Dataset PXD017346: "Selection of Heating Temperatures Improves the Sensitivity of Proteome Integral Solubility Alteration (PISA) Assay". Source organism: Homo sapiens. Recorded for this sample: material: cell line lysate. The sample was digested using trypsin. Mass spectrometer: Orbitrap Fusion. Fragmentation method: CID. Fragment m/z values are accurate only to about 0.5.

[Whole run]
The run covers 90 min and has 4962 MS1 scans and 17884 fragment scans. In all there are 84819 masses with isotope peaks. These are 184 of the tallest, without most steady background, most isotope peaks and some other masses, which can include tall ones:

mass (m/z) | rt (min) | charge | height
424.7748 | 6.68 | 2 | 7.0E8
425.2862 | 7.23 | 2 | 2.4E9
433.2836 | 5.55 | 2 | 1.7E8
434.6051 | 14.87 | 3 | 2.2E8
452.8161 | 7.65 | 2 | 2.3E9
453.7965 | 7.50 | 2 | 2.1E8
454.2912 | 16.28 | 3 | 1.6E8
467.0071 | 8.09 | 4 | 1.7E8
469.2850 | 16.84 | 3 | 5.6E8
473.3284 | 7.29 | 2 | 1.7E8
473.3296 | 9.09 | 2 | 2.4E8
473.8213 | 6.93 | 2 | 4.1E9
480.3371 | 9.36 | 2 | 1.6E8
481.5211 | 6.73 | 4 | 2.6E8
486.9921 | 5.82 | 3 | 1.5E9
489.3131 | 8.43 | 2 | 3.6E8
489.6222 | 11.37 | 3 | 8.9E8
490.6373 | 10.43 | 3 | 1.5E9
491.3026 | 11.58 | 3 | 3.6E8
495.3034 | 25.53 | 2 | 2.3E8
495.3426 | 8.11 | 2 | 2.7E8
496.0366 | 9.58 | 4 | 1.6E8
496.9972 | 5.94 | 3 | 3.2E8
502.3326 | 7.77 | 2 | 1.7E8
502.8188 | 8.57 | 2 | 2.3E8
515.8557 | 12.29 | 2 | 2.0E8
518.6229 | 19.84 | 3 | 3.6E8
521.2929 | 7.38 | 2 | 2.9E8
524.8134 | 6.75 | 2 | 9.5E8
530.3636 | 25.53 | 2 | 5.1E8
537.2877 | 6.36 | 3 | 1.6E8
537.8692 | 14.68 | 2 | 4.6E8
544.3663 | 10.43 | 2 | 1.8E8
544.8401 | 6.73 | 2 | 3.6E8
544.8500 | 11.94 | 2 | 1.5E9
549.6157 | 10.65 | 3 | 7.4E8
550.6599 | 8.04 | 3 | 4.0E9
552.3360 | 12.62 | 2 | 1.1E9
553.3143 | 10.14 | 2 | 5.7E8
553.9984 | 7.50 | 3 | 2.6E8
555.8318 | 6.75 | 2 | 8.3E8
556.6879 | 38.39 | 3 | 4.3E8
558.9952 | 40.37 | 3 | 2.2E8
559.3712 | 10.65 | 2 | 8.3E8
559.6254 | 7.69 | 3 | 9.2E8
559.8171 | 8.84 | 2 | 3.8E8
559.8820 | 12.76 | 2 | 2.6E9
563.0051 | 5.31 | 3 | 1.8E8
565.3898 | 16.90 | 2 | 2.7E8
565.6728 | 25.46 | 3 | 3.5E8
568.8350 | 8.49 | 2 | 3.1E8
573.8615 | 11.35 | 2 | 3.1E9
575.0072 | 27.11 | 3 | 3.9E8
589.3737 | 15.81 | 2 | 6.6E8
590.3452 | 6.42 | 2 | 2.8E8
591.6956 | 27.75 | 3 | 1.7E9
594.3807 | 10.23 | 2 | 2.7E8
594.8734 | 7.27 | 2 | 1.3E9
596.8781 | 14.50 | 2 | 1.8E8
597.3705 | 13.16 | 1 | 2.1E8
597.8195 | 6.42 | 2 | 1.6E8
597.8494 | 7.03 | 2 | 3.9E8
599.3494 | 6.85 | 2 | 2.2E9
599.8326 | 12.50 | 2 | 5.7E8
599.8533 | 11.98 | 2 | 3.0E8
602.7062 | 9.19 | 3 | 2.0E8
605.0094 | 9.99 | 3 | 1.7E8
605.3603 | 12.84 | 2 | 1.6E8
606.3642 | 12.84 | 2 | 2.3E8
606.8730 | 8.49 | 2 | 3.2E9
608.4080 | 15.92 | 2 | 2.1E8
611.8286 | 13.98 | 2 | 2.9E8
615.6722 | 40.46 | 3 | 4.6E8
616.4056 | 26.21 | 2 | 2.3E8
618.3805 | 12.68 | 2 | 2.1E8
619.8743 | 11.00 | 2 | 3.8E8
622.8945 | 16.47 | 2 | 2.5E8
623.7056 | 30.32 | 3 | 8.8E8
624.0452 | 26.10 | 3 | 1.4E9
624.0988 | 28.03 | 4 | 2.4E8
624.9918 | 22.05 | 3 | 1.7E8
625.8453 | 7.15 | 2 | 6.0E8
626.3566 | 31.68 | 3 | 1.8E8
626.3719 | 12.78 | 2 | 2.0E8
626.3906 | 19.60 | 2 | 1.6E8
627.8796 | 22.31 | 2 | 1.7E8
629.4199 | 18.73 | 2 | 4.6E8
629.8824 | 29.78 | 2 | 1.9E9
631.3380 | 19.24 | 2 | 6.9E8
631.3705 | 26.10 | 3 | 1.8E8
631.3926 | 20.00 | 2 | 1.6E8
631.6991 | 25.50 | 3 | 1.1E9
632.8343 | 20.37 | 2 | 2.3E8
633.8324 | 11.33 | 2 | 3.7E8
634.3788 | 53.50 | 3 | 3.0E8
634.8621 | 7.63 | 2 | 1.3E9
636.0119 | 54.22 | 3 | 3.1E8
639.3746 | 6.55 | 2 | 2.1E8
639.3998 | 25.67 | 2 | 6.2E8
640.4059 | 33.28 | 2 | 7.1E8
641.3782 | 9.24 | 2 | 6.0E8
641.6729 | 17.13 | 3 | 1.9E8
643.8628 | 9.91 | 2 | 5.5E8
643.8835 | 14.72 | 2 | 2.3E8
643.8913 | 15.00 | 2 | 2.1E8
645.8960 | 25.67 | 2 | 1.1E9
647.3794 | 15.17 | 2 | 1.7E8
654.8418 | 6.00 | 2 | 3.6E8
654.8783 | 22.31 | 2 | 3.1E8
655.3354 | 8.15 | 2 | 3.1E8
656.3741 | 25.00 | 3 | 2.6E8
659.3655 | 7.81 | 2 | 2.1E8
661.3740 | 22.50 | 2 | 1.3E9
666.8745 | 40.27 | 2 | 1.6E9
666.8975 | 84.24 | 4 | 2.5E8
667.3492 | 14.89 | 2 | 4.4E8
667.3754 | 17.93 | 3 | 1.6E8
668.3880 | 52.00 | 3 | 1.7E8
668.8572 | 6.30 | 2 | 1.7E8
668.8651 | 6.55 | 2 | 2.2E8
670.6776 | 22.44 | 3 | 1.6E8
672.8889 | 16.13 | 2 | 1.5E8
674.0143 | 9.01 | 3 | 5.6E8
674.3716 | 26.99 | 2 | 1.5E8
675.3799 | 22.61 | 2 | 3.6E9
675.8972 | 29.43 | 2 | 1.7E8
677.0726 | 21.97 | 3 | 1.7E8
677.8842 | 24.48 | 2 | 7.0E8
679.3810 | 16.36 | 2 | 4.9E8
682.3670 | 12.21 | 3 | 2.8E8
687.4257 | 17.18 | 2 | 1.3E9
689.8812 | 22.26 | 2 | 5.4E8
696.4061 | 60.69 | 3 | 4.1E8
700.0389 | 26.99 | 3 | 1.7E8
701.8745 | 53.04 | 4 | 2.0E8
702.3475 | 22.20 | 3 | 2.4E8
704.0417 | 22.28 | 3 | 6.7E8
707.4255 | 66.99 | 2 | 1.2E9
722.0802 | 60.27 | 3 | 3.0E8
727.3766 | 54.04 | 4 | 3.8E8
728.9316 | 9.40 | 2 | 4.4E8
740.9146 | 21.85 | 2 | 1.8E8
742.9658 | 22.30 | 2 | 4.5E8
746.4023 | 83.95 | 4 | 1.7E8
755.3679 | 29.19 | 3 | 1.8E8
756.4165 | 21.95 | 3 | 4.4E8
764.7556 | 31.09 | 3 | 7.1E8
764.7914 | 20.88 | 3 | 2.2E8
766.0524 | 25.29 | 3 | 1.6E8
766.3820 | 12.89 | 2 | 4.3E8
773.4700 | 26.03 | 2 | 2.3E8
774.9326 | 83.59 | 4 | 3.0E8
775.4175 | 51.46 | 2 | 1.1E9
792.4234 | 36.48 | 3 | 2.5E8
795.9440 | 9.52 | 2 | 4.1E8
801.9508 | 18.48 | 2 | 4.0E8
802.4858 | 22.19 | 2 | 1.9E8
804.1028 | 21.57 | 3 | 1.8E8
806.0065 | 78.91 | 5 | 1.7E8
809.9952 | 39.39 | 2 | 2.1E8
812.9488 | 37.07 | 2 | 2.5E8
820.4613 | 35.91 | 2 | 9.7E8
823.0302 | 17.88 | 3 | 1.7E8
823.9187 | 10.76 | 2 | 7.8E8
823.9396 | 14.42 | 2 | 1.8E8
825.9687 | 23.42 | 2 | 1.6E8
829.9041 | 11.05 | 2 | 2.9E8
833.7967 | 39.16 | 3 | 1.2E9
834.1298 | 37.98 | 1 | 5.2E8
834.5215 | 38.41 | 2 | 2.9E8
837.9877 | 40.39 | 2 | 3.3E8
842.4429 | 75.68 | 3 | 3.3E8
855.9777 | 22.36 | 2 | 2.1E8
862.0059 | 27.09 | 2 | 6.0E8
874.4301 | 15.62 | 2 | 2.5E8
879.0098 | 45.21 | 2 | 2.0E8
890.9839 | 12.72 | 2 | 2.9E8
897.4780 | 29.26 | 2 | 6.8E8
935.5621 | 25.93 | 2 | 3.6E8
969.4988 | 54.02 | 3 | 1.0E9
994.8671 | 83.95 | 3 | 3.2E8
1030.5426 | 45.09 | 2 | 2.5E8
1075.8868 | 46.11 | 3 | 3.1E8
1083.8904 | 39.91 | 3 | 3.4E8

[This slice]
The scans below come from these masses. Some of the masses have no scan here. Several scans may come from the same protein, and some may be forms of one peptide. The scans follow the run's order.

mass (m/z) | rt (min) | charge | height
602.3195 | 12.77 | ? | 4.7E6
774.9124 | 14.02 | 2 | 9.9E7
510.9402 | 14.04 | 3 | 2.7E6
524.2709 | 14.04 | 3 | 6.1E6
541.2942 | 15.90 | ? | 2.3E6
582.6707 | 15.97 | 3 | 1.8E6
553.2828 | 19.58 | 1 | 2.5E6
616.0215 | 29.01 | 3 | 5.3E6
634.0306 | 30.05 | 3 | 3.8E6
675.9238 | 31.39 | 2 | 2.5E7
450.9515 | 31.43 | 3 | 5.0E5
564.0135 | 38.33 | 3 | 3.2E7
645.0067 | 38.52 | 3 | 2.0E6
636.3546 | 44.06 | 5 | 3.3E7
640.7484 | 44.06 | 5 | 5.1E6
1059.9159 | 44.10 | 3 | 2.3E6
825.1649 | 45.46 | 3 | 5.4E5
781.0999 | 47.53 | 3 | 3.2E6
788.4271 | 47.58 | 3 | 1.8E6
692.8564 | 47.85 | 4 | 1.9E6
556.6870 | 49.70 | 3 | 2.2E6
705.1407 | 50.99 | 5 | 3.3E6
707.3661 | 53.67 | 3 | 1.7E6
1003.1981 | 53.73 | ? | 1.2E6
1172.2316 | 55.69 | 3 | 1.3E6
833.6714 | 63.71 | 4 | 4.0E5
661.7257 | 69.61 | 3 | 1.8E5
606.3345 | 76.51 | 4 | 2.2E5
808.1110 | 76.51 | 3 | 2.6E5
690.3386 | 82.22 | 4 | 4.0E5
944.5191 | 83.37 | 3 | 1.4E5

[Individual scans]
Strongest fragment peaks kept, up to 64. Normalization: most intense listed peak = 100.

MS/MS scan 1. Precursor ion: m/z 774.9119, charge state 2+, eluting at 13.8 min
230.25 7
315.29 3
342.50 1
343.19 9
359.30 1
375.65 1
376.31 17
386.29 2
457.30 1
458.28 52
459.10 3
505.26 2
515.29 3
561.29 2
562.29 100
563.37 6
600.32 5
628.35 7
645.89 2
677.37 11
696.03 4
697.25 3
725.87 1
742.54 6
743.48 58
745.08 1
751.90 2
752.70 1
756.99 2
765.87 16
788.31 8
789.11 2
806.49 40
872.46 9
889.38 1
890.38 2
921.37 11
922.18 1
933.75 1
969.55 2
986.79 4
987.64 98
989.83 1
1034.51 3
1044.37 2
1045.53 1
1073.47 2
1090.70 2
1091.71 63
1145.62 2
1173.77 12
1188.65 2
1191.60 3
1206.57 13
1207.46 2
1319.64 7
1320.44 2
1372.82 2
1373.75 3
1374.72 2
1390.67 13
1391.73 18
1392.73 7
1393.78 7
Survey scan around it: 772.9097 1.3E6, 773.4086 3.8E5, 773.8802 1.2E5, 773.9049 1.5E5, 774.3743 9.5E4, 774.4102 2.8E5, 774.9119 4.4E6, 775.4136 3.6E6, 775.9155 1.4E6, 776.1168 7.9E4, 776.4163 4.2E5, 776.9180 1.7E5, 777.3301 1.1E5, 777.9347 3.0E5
Marked peaks: 376.31 -> y1 | 505.26 -> y2 | 562.29 -> y3 | 677.37 -> y4 | 806.49 -> y5 | 921.37 -> y6 | 1034.51 -> y7 | 1091.71 -> y8 | 1206.57 -> y9 | 343.19 -> b1 | 458.28 -> b2 | 515.29 -> b3 | 628.35 -> b4 | 743.48 -> b5 | 872.46 -> b6 | 987.64 -> b7 | 1044.37 -> b8 | 1173.77 -> b9 | 788.31 -> y5-H2O | 315.29 -> a1 | 600.32 -> a4 | 765.87 -> precursor-H2O(2+) | 459.10 -> b2 M+1 | 563.37 -> y3 M+1 | 922.18 -> y6 M+1 | 1045.53 -> b8 M+1 | 1207.46 -> y9 M+1
Candidate: [+229.1629]-LDGLDEDGEK[+229.1629] (confidence 99%)
Source protein: Alpha-2-macroglobulin receptor-associated protein (LRPAP1, P30533)

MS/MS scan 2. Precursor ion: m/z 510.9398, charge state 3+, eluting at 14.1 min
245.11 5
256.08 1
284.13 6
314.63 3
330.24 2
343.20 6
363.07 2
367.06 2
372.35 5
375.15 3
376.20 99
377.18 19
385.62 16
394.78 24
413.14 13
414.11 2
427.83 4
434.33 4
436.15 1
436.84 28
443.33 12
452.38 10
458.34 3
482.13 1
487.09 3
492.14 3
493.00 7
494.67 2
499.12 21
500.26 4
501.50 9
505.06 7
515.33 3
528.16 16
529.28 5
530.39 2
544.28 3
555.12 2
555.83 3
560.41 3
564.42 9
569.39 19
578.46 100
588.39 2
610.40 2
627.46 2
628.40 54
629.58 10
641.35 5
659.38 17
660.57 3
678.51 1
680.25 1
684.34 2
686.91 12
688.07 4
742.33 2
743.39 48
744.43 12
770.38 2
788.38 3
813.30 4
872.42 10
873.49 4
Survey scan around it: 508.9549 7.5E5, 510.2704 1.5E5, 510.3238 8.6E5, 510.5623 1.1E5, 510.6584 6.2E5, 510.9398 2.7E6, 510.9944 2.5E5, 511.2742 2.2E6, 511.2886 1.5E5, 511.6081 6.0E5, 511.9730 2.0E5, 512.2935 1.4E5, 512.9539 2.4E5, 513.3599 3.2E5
Compared with scan 1, this peptide measures about 18.01 Da lighter. Recurring here: scan 1's b1, b2, b3, b4, b5, b6 and y1. Moved by the same mass: that scan's y4 to 659.38, y5 to 788.38.
Marked peaks: 376.20 -> y1 | 659.38 -> y4 | 788.38 -> y5 | 394.78 -> y5(2+) | 452.38 -> y6(2+) | 343.20 -> b1 | 458.34 -> b2 | 515.33 -> b3 | 628.40 -> b4 | 743.39 -> b5 | 372.35 -> b5(2+) | 872.42 -> b6 | 436.84 -> b6(2+) | 578.46 -> b9(2+) | 544.28 -> y3-H2O | 641.35 -> y4-H2O | 385.62 -> y5-H2O(2+) | 443.33 -> y6-H2O(2+) | 569.39 -> b9-H2O(2+) | 377.18 -> y1 M+1 | 629.58 -> b4 M+1 | 660.57 -> y4 M+1 | 744.43 -> b5 M+1 | 873.49 -> b6 M+1
Candidate: [+229.1629]-LDGLDED[-18.0106]GEK[+229.1629] (confidence 65%); alternatively [+229.1629]-LDGLDEDGE[-18.0106]K[+229.1629] (confidence 25%); alternatively none of these (confidence 10%)
The doubt is over which residue is modified.
Source protein: Alpha-2-macroglobulin receptor-associated protein (LRPAP1, P30533)

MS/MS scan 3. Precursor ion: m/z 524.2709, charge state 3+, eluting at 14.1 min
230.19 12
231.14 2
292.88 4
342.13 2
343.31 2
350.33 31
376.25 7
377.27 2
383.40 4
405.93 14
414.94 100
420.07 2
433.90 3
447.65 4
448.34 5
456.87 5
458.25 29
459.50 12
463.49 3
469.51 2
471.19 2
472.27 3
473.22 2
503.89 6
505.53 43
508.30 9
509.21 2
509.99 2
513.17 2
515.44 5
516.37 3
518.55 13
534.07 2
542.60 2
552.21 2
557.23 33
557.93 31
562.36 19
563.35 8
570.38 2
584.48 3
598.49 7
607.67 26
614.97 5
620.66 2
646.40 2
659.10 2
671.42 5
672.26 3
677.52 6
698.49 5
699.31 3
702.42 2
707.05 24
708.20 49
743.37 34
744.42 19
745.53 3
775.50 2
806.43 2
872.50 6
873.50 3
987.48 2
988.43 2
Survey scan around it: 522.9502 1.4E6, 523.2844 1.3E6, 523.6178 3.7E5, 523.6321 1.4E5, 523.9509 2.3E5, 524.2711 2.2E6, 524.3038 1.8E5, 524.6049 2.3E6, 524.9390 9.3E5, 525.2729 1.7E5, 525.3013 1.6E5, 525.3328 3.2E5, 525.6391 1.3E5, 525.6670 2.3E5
Marked peaks: -
Candidate: not identified

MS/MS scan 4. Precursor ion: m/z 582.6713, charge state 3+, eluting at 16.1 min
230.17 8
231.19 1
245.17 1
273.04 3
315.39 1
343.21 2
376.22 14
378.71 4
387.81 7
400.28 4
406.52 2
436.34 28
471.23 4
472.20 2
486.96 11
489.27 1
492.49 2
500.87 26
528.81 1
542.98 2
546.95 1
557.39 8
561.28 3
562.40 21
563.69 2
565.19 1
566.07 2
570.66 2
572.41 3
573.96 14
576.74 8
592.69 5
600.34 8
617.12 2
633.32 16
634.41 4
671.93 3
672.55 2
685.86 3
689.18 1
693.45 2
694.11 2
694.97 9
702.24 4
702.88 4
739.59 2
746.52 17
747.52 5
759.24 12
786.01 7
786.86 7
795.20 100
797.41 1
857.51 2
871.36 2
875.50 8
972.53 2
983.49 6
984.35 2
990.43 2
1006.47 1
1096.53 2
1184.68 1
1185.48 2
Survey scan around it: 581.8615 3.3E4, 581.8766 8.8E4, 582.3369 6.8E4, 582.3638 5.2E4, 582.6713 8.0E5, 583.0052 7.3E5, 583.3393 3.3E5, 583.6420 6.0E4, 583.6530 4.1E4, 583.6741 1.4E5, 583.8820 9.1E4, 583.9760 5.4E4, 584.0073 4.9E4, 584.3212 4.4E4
Marked peaks: 376.22 -> y1 | 562.40 -> y2 | 633.32 -> y3 | 746.52 -> y4 | 875.50 -> y5 | 990.43 -> y6 | 573.96 -> y7(2+) | 702.24 -> y9(2+) | 343.21 -> b1 | 471.23 -> b2 | 600.34 -> b3 | 378.71 -> b4(2+) | 436.34 -> b5(2+) | 500.87 -> b6(2+) | 557.39 -> b7(2+) | 1184.68 -> b8 | 685.86 -> b9(2+) | 486.96 -> y6-H2O(2+) | 693.45 -> y9-H2O(2+) | 983.49 -> b6-NH3 | 572.41 -> a3 | 576.74 -> precursor-H2O(3+) | 634.41 -> y3 M+1 | 747.52 -> y4 M+1 | 984.35 -> b6-NH3 M+1
Candidate: [+229.1629]-IQERDELAWK[+229.1629] (confidence 99%)
Source protein: Alpha-2-macroglobulin receptor-associated protein (LRPAP1, P30533)

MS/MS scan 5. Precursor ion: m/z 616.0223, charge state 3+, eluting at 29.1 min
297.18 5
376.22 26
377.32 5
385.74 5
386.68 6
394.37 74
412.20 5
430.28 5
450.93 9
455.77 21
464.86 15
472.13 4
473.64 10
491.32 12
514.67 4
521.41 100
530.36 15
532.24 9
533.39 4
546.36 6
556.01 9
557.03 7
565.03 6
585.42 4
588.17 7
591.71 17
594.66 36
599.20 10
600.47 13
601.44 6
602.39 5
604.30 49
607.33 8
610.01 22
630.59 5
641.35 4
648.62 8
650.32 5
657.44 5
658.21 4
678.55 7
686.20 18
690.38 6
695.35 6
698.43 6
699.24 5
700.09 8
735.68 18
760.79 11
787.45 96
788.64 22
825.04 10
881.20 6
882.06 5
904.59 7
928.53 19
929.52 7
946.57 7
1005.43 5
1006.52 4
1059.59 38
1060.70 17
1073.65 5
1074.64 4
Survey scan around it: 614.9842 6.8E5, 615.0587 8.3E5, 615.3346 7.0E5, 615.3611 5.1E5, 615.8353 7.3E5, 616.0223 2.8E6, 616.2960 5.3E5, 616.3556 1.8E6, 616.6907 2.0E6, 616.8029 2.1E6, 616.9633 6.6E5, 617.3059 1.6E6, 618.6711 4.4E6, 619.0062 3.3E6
Marked peaks: 376.22 -> y1 | 491.32 -> y2 | 690.38 -> y4 | 787.45 -> y5 | 394.37 -> y5(2+) | 450.93 -> y6(2+) | 641.35 -> b4 | 430.28 -> b6(2+) | 946.57 -> b7 | 473.64 -> b7(2+) | 1059.59 -> b8 | 530.36 -> b8(2+) | 678.55 -> b11(2+) | 928.53 -> b7-H2O | 464.86 -> b7-H2O(2+) | 521.41 -> b8-H2O(2+) | 610.01 -> precursor-H2O(3+) | 377.32 -> y1 M+1 | 788.64 -> y5 M+1 | 1060.70 -> b8 M+1
Candidate: [+229.1629]-ALINMSSLPAQDK[+229.1629] (confidence 99%)
Source protein: Nuclear cap-binding protein subunit 3 (NCBP3, Q53F19)

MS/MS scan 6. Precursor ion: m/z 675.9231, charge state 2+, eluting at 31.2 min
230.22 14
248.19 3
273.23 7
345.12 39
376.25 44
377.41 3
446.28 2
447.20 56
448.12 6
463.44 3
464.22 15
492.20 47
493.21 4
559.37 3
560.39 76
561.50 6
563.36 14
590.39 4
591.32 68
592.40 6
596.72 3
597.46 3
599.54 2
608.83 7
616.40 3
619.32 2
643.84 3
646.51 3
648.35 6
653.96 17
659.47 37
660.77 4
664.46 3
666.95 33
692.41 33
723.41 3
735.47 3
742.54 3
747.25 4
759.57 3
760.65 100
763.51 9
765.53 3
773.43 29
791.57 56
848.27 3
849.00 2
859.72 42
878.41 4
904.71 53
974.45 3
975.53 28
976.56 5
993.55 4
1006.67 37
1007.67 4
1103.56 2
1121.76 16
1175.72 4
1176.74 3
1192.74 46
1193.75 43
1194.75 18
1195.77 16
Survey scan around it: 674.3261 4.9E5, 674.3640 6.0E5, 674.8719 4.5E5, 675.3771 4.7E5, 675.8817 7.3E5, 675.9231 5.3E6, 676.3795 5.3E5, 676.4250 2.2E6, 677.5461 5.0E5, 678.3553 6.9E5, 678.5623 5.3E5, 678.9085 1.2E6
Marked peaks: 376.25 -> y1 | 447.20 -> y2 | 560.39 -> y3 | 659.47 -> y4 | 760.65 -> y5 | 859.72 -> y6 | 1006.67 -> y7 | 345.12 -> b1 | 492.20 -> b2 | 591.32 -> b3 | 692.41 -> b4 | 791.57 -> b5 | 975.53 -> b7 | 742.54 -> y5-H2O | 773.43 -> b5-H2O | 464.22 -> a2 | 563.36 -> a3 | 664.46 -> a4 | 763.51 -> a5 | 666.95 -> precursor-H2O(2+) | 377.41 -> y1 M+1 | 448.12 -> y2 M+1 | 493.21 -> b2 M+1 | 561.50 -> y3 M+1 | 592.40 -> b3 M+1 | 976.56 -> b7 M+1 | 1007.67 -> y7 M+1
Candidate: [+229.1629]-DFVTVLAK[+229.1629] (confidence 99%)
Source protein: Sulfhydryl oxidase 2 (QSOX2, Q6ZRP7)

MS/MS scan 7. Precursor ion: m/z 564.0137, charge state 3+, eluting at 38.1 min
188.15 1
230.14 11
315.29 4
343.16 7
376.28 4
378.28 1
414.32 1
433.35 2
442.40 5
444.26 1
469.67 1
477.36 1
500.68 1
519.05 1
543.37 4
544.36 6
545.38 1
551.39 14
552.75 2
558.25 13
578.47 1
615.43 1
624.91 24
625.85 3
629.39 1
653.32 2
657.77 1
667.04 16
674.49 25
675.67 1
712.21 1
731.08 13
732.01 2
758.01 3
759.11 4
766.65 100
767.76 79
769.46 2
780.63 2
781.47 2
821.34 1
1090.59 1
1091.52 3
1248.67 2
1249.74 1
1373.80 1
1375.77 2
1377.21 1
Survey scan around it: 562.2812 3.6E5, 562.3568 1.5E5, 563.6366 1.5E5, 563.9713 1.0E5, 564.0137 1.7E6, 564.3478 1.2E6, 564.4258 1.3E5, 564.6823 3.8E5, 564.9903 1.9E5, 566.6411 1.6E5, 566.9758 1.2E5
Marked peaks: 376.28 -> y1 | 1248.67 -> y9 | 624.91 -> y9(2+) | 674.49 -> y10(2+) | 343.16 -> b1 | 442.40 -> b2 | 543.37 -> y3-H2O | 544.36 -> y3-NH3 | 315.29 -> a1 | 558.25 -> precursor-H2O(3+) | 545.38 -> y3-NH3 M+1 | 1249.74 -> y9 M+1
Candidate: [+229.1629]-IVPNVLLEQGK[+229.1629], carrying a sodium ion in place of a proton (+21.982 Da) at an undetermined site (confidence 90%)
Source protein: Citrate synthase, mitochondrial (CS, O75390)

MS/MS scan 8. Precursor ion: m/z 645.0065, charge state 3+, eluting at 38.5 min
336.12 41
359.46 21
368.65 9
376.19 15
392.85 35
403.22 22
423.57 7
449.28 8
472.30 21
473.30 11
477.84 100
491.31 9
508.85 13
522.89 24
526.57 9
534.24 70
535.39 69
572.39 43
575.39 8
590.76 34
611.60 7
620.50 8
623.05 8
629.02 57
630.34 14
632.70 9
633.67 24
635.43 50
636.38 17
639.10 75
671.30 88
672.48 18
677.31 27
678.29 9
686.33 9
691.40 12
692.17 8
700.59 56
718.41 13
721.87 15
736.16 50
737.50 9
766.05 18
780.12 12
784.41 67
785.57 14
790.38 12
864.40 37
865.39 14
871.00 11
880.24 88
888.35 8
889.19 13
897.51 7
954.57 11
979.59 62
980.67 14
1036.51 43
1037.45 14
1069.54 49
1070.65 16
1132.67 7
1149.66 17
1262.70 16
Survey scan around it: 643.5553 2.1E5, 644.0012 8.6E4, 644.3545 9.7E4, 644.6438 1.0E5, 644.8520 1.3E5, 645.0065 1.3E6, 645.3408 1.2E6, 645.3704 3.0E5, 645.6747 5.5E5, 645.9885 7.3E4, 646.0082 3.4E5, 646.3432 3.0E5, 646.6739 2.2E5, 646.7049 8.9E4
Marked peaks: 403.22 -> y3 | 534.24 -> y4 | 671.30 -> y5 | 336.12 -> y5(2+) | 784.41 -> y6 | 392.85 -> y6(2+) | 897.51 -> y7 | 449.28 -> y7(2+) | 954.57 -> y8 | 477.84 -> y8(2+) | 1069.54 -> y9 | 472.30 -> b2 | 635.43 -> b3 | 864.40 -> b5 | 979.59 -> b6 | 1036.51 -> b7 | 1149.66 -> b8 | 575.39 -> b8(2+) | 1262.70 -> b9 | 700.59 -> b10(2+) | 766.05 -> b11(2+) | 880.24 -> b13(2+) | 718.41 -> b4-H2O | 1132.67 -> b8-NH3 | 623.05 -> b9-H2O(2+) | 691.40 -> b10-H2O(2+) | 871.00 -> b13-H2O(2+) | 639.10 -> precursor-H2O(3+) | 636.38 -> b3 M+1 | 672.48 -> y5 M+1 | 785.57 -> y6 M+1 | 865.39 -> b5 M+1 | 980.67 -> b6 M+1 | 1037.45 -> b7 M+1 | 1070.65 -> y9 M+1
Candidate: [+229.1629]-ELYTQN[+0.9840]GILHMLDR (confidence 99%)
Source protein: RNA polymerase II subunit A C-terminal domain phosphatase SSU72 (SSU72, Q9NP77)

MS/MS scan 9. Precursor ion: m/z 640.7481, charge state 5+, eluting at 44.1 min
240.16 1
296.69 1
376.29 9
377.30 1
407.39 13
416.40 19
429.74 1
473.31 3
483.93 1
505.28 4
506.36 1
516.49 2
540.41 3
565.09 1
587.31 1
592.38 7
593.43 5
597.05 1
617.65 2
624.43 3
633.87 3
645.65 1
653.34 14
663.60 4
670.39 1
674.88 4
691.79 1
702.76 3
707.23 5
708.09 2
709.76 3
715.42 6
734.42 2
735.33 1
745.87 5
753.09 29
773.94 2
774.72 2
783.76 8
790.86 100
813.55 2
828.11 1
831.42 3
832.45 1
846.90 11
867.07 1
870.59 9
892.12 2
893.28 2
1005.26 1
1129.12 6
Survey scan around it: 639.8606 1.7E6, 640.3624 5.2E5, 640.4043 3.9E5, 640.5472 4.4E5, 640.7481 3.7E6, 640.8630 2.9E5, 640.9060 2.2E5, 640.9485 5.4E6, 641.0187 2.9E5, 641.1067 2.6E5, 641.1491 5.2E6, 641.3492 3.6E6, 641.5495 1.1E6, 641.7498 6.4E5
Marked peaks: -
Candidate: unassigned

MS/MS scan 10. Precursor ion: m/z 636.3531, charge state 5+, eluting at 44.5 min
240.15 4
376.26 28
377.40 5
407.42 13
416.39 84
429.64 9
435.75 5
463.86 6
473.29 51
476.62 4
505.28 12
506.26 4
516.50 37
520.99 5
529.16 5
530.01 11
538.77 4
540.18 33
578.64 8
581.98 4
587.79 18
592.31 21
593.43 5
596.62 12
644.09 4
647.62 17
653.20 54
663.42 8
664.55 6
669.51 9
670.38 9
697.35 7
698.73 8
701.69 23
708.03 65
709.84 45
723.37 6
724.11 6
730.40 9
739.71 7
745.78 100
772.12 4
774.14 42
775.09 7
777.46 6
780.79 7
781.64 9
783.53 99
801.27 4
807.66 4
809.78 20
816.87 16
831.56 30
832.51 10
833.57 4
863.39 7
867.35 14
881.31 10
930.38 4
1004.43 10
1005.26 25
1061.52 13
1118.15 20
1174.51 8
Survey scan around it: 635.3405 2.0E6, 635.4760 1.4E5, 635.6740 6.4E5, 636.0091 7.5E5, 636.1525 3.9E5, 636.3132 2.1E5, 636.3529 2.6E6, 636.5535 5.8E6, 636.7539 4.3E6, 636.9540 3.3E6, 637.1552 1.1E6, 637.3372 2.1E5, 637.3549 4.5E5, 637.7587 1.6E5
Marked peaks: 376.26 -> y1 | 505.28 -> y2 | 592.31 -> y3 | 663.42 -> y4 | 831.56 -> y6 | 416.39 -> y6(2+) | 723.37 -> y11(2+) | 780.79 -> y12(2+) | 816.87 -> y13(2+) | 881.31 -> y14(2+) | 596.62 -> b7(2+) | 653.20 -> b8(2+) | 709.84 -> b9(2+) | 774.14 -> b10(2+) | 809.78 -> b11(2+) | 867.35 -> b12(2+) | 1004.43 -> b14(2+) | 1061.52 -> b15(2+) | 377.40 -> y1 M+1 | 506.26 -> y2 M+1 | 593.43 -> y3 M+1 | 832.51 -> y6 M+1
Candidate: [+229.1629]-AK[+229.1629]PYEGSILEADC[+57.0215]DILIPAASEK[+229.1629] (confidence 99%)
Source protein: Glutamate dehydrogenase 1, mitochondrial (GLUD1, P00367)

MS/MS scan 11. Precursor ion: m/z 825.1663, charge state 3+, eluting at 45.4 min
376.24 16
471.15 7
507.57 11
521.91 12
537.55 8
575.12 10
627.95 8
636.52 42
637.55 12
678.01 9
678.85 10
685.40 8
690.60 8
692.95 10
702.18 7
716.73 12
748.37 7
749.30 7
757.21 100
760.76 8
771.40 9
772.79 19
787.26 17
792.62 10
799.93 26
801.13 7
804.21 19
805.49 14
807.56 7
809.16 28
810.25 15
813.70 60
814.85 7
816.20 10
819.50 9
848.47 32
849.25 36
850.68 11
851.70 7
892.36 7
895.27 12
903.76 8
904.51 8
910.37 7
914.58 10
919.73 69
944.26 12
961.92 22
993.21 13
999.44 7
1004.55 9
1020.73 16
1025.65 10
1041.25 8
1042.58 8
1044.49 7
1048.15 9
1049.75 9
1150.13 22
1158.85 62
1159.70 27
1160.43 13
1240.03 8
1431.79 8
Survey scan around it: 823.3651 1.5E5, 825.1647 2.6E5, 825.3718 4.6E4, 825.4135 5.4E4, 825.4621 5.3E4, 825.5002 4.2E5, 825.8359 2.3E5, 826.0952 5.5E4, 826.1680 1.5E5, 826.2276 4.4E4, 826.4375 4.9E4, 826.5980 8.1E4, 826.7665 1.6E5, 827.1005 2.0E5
Marked peaks: 376.24 -> y1 | 636.52 -> y3 | 848.47 -> y5 | 1431.79 -> y10 | 716.73 -> y10(2+) | 895.27 -> y11(2+) | 678.01 -> y13(3+) | 1044.49 -> y14(2+) | 685.40 -> b4 | 1042.58 -> b5 | 521.91 -> b5(2+) | 757.21 -> b9(2+) | 813.70 -> b10(2+) | 919.73 -> b12(2+) | 993.21 -> b13(2+) | 1049.75 -> b14(2+) | 1025.65 -> b5-NH3 | 819.50 -> precursor-H2O(3+) | 637.55 -> y3 M+1
Candidate: [+229.1629]-RGIEK[+229.1629]PPFELPDFIK[+229.1629] (confidence 99%)
Source protein: Splicing factor 3B subunit 2 (SF3B2, Q13435)

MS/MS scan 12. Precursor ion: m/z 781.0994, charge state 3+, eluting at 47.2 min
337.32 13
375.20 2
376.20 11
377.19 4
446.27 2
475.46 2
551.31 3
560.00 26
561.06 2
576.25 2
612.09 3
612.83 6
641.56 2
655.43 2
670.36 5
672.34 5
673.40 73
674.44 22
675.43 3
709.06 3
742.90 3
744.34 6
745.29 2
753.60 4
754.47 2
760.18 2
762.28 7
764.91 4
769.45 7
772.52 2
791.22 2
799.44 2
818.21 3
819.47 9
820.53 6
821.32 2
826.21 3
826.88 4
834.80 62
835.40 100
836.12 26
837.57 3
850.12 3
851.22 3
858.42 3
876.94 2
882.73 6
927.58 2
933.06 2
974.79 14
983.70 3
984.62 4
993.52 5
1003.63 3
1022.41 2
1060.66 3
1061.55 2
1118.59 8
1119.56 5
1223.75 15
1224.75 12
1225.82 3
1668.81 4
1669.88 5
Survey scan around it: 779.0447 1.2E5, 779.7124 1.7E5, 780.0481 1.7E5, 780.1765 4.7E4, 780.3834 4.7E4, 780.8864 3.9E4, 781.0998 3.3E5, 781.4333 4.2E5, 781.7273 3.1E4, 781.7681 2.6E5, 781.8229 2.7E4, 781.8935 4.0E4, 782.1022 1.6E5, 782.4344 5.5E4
Marked peaks: 376.20 -> y1 | 576.25 -> y3 | 673.40 -> y4 | 337.32 -> y4(2+) | 744.34 -> y5 | 858.42 -> y6 | 1118.59 -> y8 | 560.00 -> y8(2+) | 641.56 -> y9(2+) | 1669.88 -> y13 | 672.34 -> b4 | 819.47 -> b5 | 1060.66 -> b8 | 1223.75 -> b9 | 799.44 -> b12(2+) | 1668.81 -> b13 | 834.80 -> b13(2+) | 983.70 -> b16(2+) | 655.43 -> y4-H2O | 974.79 -> b16-H2O(2+) | 377.19 -> y1 M+1 | 674.44 -> y4 M+1 | 745.29 -> y5 M+1 | 820.53 -> b5 M+1 | 1061.55 -> b8 M+1 | 1119.56 -> y8 M+1 | 1224.75 -> b9 M+1
Candidate: [+229.1629]-LSLEFPSGYPYNAPTVK[+229.1629] (confidence 99%)
Source protein: Ubiquitin-conjugating enzyme E2 C (UBE2C, O00762)

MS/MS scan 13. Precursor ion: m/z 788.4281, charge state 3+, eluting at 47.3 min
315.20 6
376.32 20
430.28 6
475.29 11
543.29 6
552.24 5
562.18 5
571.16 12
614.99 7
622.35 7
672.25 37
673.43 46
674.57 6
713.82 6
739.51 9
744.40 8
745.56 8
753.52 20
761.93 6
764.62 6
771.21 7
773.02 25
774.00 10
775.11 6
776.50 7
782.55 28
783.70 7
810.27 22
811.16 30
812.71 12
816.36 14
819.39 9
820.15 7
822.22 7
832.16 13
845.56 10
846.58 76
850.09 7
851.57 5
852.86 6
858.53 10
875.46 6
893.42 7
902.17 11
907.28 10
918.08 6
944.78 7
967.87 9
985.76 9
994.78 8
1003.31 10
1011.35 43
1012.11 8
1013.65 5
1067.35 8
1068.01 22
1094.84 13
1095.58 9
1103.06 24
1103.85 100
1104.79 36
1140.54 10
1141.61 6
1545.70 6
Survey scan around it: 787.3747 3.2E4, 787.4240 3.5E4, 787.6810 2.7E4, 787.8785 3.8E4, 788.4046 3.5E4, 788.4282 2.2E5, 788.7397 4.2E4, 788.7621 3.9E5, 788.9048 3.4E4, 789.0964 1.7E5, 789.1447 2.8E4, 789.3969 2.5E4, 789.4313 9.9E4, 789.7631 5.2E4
Marked peaks: -
Candidate: unassigned

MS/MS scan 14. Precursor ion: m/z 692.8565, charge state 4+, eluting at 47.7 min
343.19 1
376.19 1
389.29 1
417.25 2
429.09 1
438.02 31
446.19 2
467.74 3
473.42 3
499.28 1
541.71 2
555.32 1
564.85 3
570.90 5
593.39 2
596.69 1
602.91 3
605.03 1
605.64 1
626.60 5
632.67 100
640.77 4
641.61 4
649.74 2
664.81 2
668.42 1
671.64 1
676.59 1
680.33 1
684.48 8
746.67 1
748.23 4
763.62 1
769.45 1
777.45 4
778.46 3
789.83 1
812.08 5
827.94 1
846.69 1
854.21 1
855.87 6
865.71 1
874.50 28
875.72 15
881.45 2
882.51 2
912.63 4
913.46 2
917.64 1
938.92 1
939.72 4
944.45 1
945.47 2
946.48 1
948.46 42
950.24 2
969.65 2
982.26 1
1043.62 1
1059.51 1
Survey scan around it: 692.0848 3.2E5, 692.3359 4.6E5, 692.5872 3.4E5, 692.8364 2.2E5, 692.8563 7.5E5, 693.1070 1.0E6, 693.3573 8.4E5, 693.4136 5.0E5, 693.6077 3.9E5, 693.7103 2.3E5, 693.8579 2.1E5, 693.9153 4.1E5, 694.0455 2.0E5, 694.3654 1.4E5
Marked peaks: 777.45 -> y7 | 874.50 -> y8 | 438.02 -> y8(2+) | 945.47 -> y9 | 473.42 -> y9(2+) | 640.77 -> b9(2+) | 748.23 -> b11(2+) | 812.08 -> b12(2+) | 912.63 -> b14(2+) | 948.46 -> b15(2+) | 564.85 -> y11-H2O(2+) | 946.48 -> y9 M+1
Candidate: [+229.1629]-VRPFSMFDAVDQSNAPPSFGTLR (confidence 99%)
Source protein: Apoptosis-stimulating of p53 protein 2 (TP53BP2, Q13625)

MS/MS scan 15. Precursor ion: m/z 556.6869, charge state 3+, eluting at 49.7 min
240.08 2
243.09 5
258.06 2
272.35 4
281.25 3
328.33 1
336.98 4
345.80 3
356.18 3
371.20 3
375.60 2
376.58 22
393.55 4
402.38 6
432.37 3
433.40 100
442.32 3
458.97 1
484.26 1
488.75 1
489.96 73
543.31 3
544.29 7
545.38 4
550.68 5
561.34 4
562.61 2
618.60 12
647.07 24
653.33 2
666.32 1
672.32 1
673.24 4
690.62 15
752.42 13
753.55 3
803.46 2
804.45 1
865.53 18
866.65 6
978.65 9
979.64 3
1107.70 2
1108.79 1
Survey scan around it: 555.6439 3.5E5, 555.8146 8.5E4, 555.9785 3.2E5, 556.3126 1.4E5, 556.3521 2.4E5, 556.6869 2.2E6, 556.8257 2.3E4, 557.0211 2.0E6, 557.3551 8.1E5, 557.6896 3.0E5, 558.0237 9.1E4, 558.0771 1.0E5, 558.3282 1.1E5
Marked peaks: 561.34 -> y3 | 281.25 -> y3(2+) | 345.80 -> y4(2+) | 803.46 -> y5 | 402.38 -> y5(2+) | 442.32 -> b2 | 752.42 -> b5 | 376.58 -> b5(2+) | 865.53 -> b6 | 978.65 -> b7 | 489.96 -> b7(2+) | 1107.70 -> b8 | 618.60 -> b9(2+) | 647.07 -> b10(2+) | 543.31 -> y3-H2O | 544.29 -> y3-NH3 | 433.40 -> b6(2+) or y2 | 753.55 -> b5 M+1 | 804.45 -> y5 M+1 | 866.65 -> b6 M+1 | 979.64 -> b7 M+1 | 1108.79 -> b8 M+1
Candidate: [+229.1629]-IVPNVLLEQGK[+229.1629] (confidence 99%)
Source protein: Citrate synthase, mitochondrial (CS, O75390)

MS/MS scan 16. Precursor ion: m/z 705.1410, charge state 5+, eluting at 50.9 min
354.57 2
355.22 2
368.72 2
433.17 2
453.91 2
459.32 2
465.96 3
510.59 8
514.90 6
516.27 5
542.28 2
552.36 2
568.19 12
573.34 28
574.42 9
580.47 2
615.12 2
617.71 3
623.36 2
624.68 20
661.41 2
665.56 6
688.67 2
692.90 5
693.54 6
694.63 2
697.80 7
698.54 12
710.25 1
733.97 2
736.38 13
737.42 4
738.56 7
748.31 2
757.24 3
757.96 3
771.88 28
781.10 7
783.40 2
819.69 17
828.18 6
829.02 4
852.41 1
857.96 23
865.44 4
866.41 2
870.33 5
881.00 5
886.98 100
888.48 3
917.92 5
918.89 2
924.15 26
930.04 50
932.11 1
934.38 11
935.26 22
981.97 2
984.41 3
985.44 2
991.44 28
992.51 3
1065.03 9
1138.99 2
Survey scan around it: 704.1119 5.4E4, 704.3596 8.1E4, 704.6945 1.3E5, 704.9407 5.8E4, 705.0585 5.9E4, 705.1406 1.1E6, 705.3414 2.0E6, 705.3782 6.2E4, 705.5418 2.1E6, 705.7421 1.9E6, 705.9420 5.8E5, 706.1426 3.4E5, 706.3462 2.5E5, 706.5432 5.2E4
Marked peaks: 453.91 -> y7(2+) | 568.19 -> y9(2+) | 624.68 -> y10(2+) | 771.88 -> y12(2+) | 516.27 -> b4 | 573.34 -> b5 | 736.38 -> b6 | 865.44 -> b7 | 991.44 -> b17(2+) | 888.48 -> y7-H2O | 934.38 -> b16(2+) or b8-H2O | 574.42 -> b5 M+1 | 737.42 -> b6 M+1 | 866.41 -> b7 M+1
Candidate: [+229.1629]-ATGGGYESDDAYHNAELFFLDIHNIHVMR (confidence 99%)
Source protein: Myotubularin (MTM1, Q13496)

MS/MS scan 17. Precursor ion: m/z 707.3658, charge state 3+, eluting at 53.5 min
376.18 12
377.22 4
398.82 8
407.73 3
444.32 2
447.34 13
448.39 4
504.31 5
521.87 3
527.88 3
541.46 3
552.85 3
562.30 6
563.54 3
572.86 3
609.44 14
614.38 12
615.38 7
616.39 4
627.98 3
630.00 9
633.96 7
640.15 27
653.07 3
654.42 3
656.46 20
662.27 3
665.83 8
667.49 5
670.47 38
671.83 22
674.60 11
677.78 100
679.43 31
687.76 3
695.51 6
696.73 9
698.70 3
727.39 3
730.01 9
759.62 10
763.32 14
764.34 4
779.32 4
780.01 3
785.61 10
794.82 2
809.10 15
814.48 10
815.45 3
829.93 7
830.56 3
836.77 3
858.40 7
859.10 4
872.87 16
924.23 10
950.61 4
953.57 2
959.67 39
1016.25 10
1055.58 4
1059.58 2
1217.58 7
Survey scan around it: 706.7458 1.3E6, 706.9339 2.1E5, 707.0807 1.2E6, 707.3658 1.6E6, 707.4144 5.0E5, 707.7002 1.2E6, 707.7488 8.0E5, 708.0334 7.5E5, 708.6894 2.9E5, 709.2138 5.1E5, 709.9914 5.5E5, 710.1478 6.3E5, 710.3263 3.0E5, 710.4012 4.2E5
Marked peaks: -
Candidate: not identified

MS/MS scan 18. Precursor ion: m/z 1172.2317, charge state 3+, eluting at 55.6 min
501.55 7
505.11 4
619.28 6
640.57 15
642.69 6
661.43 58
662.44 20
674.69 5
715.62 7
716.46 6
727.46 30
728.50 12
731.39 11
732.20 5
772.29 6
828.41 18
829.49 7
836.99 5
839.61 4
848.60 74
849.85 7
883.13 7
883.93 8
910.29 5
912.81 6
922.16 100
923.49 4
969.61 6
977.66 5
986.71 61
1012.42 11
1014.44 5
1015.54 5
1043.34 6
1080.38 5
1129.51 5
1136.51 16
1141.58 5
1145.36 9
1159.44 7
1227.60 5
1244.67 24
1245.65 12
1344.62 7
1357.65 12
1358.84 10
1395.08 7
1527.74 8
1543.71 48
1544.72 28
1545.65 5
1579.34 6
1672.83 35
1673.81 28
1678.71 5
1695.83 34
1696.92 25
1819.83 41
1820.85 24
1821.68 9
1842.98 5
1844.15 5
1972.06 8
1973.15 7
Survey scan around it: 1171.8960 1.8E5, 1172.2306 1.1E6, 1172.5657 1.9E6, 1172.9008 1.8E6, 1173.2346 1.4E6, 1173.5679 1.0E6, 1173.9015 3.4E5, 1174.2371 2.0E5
Marked peaks: 727.46 -> y7 | 828.41 -> y8 | 1129.51 -> y11 | 1244.67 -> y12 | 1357.65 -> y13 | 1527.74 -> y15 | 1695.83 -> y17 | 848.60 -> y17(2+) | 1842.98 -> y18 | 922.16 -> y18(2+) | 1972.06 -> y19 | 986.71 -> y19(2+) | 661.43 -> b3 | 640.57 -> b9(2+) | 1543.71 -> b11 | 772.29 -> b11(2+) | 1672.83 -> b12 | 836.99 -> b12(2+) | 1819.83 -> b13 | 1136.51 -> b18(2+) | 1344.62 -> b22(2+) | 1227.60 -> y12-NH3 | 839.61 -> y17-H2O(2+) | 977.66 -> y19-H2O(2+) | 662.44 -> b3 M+1 | 728.50 -> y7 M+1 | 829.49 -> y8 M+1 | 1245.65 -> y12 M+1 | 1358.84 -> y13 M+1 | 1544.72 -> b11 M+1 | 1673.81 -> b12 M+1 | 1696.92 -> y17 M+1 | 1820.85 -> b13 M+1 | 1844.15 -> y18 M+1 | 1973.15 -> y19 M+1
Candidate: [+229.1629]-QFRPPM[+15.9949]GGYC[+47.9847]IEFPAGLIDDGETPEAAALR (confidence 85%); alternatively none of these (confidence 15%)
Source protein: ADP-sugar pyrophosphatase (NUDT5, Q9UKK9)

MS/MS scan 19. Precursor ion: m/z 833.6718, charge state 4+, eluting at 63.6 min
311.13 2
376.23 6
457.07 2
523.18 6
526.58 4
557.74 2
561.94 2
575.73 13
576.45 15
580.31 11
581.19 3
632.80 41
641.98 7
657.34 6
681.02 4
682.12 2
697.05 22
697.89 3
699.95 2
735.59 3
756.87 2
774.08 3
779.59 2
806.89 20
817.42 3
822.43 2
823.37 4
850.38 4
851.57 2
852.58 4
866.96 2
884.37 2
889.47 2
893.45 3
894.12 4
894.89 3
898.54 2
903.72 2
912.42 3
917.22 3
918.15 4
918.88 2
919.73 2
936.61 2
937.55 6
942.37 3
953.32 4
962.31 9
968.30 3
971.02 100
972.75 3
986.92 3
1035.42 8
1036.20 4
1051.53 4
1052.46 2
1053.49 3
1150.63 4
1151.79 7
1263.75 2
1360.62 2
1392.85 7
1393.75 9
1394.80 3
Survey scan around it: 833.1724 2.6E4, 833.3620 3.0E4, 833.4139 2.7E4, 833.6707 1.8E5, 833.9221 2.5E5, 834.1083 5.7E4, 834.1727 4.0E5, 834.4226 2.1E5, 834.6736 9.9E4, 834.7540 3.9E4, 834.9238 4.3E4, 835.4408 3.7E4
Marked peaks: 376.23 -> y1 | 580.31 -> y3 | 898.54 -> y6 | 557.74 -> y8(2+) | 806.89 -> y13(2+) | 893.45 -> y15(2+) | 823.37 -> b5 | 1051.53 -> b7 | 1150.63 -> b8 | 575.73 -> b8(2+) | 1263.75 -> b9 | 632.80 -> b9(2+) | 1392.85 -> b10 | 697.05 -> b10(2+) | 817.42 -> b13(2+) | 1052.46 -> b7 M+1
Candidate: [+229.1629]-TDYTLLDVLEPGSSPSDPTDTGNFGFK[+229.1629] (confidence 99%)
Source protein: Gasdermin-A (GSDMA, Q96QA5)

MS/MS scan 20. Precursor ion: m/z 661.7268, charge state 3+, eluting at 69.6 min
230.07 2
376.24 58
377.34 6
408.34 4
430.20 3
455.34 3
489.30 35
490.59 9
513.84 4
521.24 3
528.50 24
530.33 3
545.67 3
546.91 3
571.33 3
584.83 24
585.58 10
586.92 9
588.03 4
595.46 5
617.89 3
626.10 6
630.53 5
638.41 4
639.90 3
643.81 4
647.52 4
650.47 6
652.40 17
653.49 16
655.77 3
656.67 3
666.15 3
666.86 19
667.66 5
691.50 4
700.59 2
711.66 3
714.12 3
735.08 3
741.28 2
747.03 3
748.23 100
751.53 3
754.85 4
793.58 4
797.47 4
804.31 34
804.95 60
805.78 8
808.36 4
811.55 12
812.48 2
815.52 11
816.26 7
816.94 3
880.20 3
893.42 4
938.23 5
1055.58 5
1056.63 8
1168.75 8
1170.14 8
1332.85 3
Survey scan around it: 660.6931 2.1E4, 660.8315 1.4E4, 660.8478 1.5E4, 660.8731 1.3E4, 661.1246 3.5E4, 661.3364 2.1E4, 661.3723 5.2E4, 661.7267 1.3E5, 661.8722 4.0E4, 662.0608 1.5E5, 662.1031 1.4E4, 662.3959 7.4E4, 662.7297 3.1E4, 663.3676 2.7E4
Marked peaks: 376.24 -> y1 | 489.30 -> y2 | 652.40 -> y3 | 815.52 -> y4 | 408.34 -> y4(2+) | 586.92 -> y7(2+) | 811.55 -> b5 | 1055.58 -> b7 | 528.50 -> b7(2+) | 1168.75 -> b8 | 584.83 -> b8(2+) | 666.86 -> b9(2+) | 748.23 -> b10(2+) | 804.31 -> b11(2+) | 797.47 -> y4-H2O | 377.34 -> y1 M+1 | 812.48 -> b5 M+1
Candidate: [+229.1629]-LLPEEPFLYYLK[+229.1629] (confidence 99%)
Source protein: Regulator of microtubule dynamics protein 2 (RMDN2, Q96LZ7)

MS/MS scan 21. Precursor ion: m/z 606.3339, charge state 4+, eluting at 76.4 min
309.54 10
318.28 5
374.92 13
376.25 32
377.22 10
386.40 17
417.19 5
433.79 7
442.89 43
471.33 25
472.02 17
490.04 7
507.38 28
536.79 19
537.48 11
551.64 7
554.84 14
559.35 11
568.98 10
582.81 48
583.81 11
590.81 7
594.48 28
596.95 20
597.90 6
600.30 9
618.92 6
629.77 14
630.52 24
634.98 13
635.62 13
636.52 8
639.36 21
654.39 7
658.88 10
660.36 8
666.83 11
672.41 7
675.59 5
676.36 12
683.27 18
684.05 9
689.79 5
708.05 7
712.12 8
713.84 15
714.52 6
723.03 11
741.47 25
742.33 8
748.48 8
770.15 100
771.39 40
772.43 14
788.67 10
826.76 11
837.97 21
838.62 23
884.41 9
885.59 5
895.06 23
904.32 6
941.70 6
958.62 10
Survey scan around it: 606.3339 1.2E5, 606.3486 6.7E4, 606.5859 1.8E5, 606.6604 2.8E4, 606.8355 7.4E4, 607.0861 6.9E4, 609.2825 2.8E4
Marked peaks: 376.25 -> y1 | 507.38 -> y2 | 318.28 -> y3(2+) | 748.48 -> y4 | 374.92 -> y4(2+) | 582.81 -> y8(2+) | 741.47 -> y11(2+) | 770.15 -> y12(2+) | 826.76 -> y13(2+) | 672.41 -> b4 | 884.41 -> b6 | 442.89 -> b6(2+) | 941.70 -> b7 | 594.48 -> b9(2+) | 629.77 -> b10(2+) | 723.03 -> b12(2+) | 788.67 -> b13(2+) | 837.97 -> b14(2+) | 958.62 -> b16(2+) | 654.39 -> b4-H2O | 377.22 -> y1 M+1
Candidate: [+229.1629]-ILSEVLGMDAGEMVIQMK[+229.1629] (confidence 99%)
Source protein: HEAT repeat-containing protein 3 (HEATR3, Q7Z4Q2)

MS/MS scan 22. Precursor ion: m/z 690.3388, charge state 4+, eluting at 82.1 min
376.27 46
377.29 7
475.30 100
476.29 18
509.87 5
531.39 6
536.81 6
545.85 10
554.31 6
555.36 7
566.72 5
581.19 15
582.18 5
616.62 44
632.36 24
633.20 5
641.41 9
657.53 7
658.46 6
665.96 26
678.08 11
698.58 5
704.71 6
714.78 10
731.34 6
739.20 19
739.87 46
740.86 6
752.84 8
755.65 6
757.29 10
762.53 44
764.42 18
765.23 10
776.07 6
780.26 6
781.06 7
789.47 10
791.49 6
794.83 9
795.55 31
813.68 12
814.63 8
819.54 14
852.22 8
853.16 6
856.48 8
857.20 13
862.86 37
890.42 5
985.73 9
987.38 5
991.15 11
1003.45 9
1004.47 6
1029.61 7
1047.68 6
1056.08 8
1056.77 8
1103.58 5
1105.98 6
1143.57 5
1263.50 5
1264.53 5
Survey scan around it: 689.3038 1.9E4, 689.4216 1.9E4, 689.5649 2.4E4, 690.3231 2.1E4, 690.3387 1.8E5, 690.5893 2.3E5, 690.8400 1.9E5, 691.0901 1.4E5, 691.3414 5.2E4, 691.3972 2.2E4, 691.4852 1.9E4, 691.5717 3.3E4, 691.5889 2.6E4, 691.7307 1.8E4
Marked peaks: 376.27 -> y1 | 475.30 -> y2 | 789.47 -> y5 | 616.62 -> y9(2+) | 665.96 -> y10(2+) | 739.87 -> y11(2+) | 581.19 -> b4 | 780.26 -> b6 | 641.41 -> b11(2+) | 714.78 -> b12(2+) | 764.42 -> b13(2+) | 813.68 -> b14(2+) | 985.73 -> b17(2+) | 1263.50 -> b11-H2O | 632.36 -> b11-H2O(2+) | 377.29 -> y1 M+1 | 476.29 -> y2 M+1 | 582.18 -> b4 M+1 | 1264.53 -> b11-H2O M+1
Candidate: [+42.0106]-MEDYQAAEETAFVVDEVSNIVK[+229.1629] (confidence 90%)
Source protein: Dynein light chain Tctex-type 1 (DYNLT1, P63172)

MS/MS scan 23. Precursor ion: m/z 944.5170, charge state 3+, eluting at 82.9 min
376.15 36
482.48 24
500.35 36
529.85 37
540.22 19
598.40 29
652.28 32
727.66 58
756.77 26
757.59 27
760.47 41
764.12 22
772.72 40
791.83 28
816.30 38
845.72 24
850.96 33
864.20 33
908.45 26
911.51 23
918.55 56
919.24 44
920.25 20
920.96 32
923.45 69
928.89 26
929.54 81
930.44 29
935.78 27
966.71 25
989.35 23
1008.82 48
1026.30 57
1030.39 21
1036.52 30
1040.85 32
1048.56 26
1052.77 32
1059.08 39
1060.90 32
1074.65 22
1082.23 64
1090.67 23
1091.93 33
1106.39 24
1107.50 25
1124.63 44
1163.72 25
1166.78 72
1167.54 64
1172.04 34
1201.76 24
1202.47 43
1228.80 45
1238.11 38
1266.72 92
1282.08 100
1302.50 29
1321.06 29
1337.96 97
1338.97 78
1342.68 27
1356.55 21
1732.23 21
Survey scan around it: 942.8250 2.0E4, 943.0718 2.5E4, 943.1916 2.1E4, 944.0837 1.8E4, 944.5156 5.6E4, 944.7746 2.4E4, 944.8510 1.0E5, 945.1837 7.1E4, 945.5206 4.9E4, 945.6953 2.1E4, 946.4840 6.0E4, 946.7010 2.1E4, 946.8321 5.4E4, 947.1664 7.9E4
Marked peaks: 376.15 -> y1 | 652.28 -> y3 | 1048.56 -> y7 | 923.45 -> y15(2+) | 1036.52 -> y17(2+) | 1166.78 -> y19(2+) | 1202.47 -> y20(2+) | 1238.11 -> y21(2+) | 500.35 -> b4 | 760.47 -> b6 | 1342.68 -> b11 | 864.20 -> b15(2+) | 1026.30 -> b19(2+) | 1090.67 -> b20(2+) | 1172.04 -> b21(2+) | 1228.80 -> b22(2+) | 482.48 -> b4-H2O
Candidate: [+229.1629]-AGAAPYVQAFDSLLAGPVAEYLK[+229.1629] plus a sodium ion in place of a proton (+21.982 Da), site not determined (confidence 40%); alternatively none of these (confidence 60%)
Source protein: Adenylyl cyclase-associated protein 1 (CAP1, Q01518), if the peptide is right

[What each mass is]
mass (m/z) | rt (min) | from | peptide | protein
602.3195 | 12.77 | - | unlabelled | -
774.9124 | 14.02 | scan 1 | [+229.1629]-LDGLDEDGEK[+229.1629] | LRPAP1
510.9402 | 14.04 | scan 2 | [+229.1629]-LDGLDED[-18.0106]GEK[+229.1629] (site uncertain) | LRPAP1
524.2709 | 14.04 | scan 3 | unlabelled | -
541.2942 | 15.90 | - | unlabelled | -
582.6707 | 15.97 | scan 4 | [+229.1629]-IQERDELAWK[+229.1629] | LRPAP1
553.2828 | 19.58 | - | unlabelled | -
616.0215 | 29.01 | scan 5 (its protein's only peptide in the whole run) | [+229.1629]-ALINMSSLPAQDK[+229.1629] | NCBP3 (rests on one peptide)
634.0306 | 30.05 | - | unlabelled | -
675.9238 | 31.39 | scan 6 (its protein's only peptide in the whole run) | [+229.1629]-DFVTVLAK[+229.1629] | QSOX2 (rests on one peptide)
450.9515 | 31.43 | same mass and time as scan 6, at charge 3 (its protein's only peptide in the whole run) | [+229.1629]-DFVTVLAK[+229.1629] | QSOX2 (rests on one peptide)
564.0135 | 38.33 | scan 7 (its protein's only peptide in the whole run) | [+229.1629]-IVPNVLLEQGK[+229.1629] plus a sodium ion in place of a proton (+21.982 Da), site not determined | CS (rests on one peptide)
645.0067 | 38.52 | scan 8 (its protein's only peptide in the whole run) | [+229.1629]-ELYTQN[+0.9840]GILHMLDR | SSU72 (rests on one peptide)
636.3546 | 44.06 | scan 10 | [+229.1629]-AK[+229.1629]PYEGSILEADC[+57.0215]DILIPAASEK[+229.1629] | GLUD1
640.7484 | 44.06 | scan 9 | unlabelled | -
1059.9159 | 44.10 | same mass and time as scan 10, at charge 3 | [+229.1629]-AK[+229.1629]PYEGSILEADC[+57.0215]DILIPAASEK[+229.1629] | GLUD1
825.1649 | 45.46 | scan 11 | [+229.1629]-RGIEK[+229.1629]PPFELPDFIK[+229.1629] | SF3B2
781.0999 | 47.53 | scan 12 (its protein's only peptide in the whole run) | [+229.1629]-LSLEFPSGYPYNAPTVK[+229.1629] | UBE2C (rests on one peptide)
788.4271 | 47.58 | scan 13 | unlabelled | -
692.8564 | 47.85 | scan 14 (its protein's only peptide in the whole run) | [+229.1629]-VRPFSMFDAVDQSNAPPSFGTLR | TP53BP2 (rests on one peptide)
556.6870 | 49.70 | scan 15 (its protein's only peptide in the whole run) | [+229.1629]-IVPNVLLEQGK[+229.1629] | CS (rests on one peptide)
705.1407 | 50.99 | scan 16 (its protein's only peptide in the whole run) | [+229.1629]-ATGGGYESDDAYHNAELFFLDIHNIHVMR | MTM1 (rests on one peptide)
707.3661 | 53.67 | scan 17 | unlabelled | -
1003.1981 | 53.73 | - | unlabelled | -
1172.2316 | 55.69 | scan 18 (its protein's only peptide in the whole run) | [+229.1629]-QFRPPM[+15.9949]GGYC[+47.9847]IEFPAGLIDDGETPEAAALR | NUDT5 (rests on one peptide)
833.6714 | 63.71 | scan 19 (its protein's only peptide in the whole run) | [+229.1629]-TDYTLLDVLEPGSSPSDPTDTGNFGFK[+229.1629] | GSDMA (rests on one peptide)
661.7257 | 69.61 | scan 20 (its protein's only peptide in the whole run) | [+229.1629]-LLPEEPFLYYLK[+229.1629] | RMDN2 (rests on one peptide)
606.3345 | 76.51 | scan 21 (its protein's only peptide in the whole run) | [+229.1629]-ILSEVLGMDAGEMVIQMK[+229.1629] | HEATR3 (rests on one peptide)
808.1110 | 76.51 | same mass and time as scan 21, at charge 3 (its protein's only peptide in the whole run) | [+229.1629]-ILSEVLGMDAGEMVIQMK[+229.1629] | HEATR3 (rests on one peptide)
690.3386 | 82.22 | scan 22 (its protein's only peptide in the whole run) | [+42.0106]-MEDYQAAEETAFVVDEVSNIVK[+229.1629] | DYNLT1 (rests on one peptide)
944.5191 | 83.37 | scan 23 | [+229.1629]-AGAAPYVQAFDSLLAGPVAEYLK[+229.1629] with a sodium ion in place of a proton (+21.982 Da) (unlocalised) (only a guess) | CAP1, if the peptide is right

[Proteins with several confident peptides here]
- Scans 1, 2 and 4: 2 peptides of Alpha-2-macroglobulin receptor-associated protein (LRPAP1, P30533). These scans cover residues 85-94 and 98-107 of its 357 residues.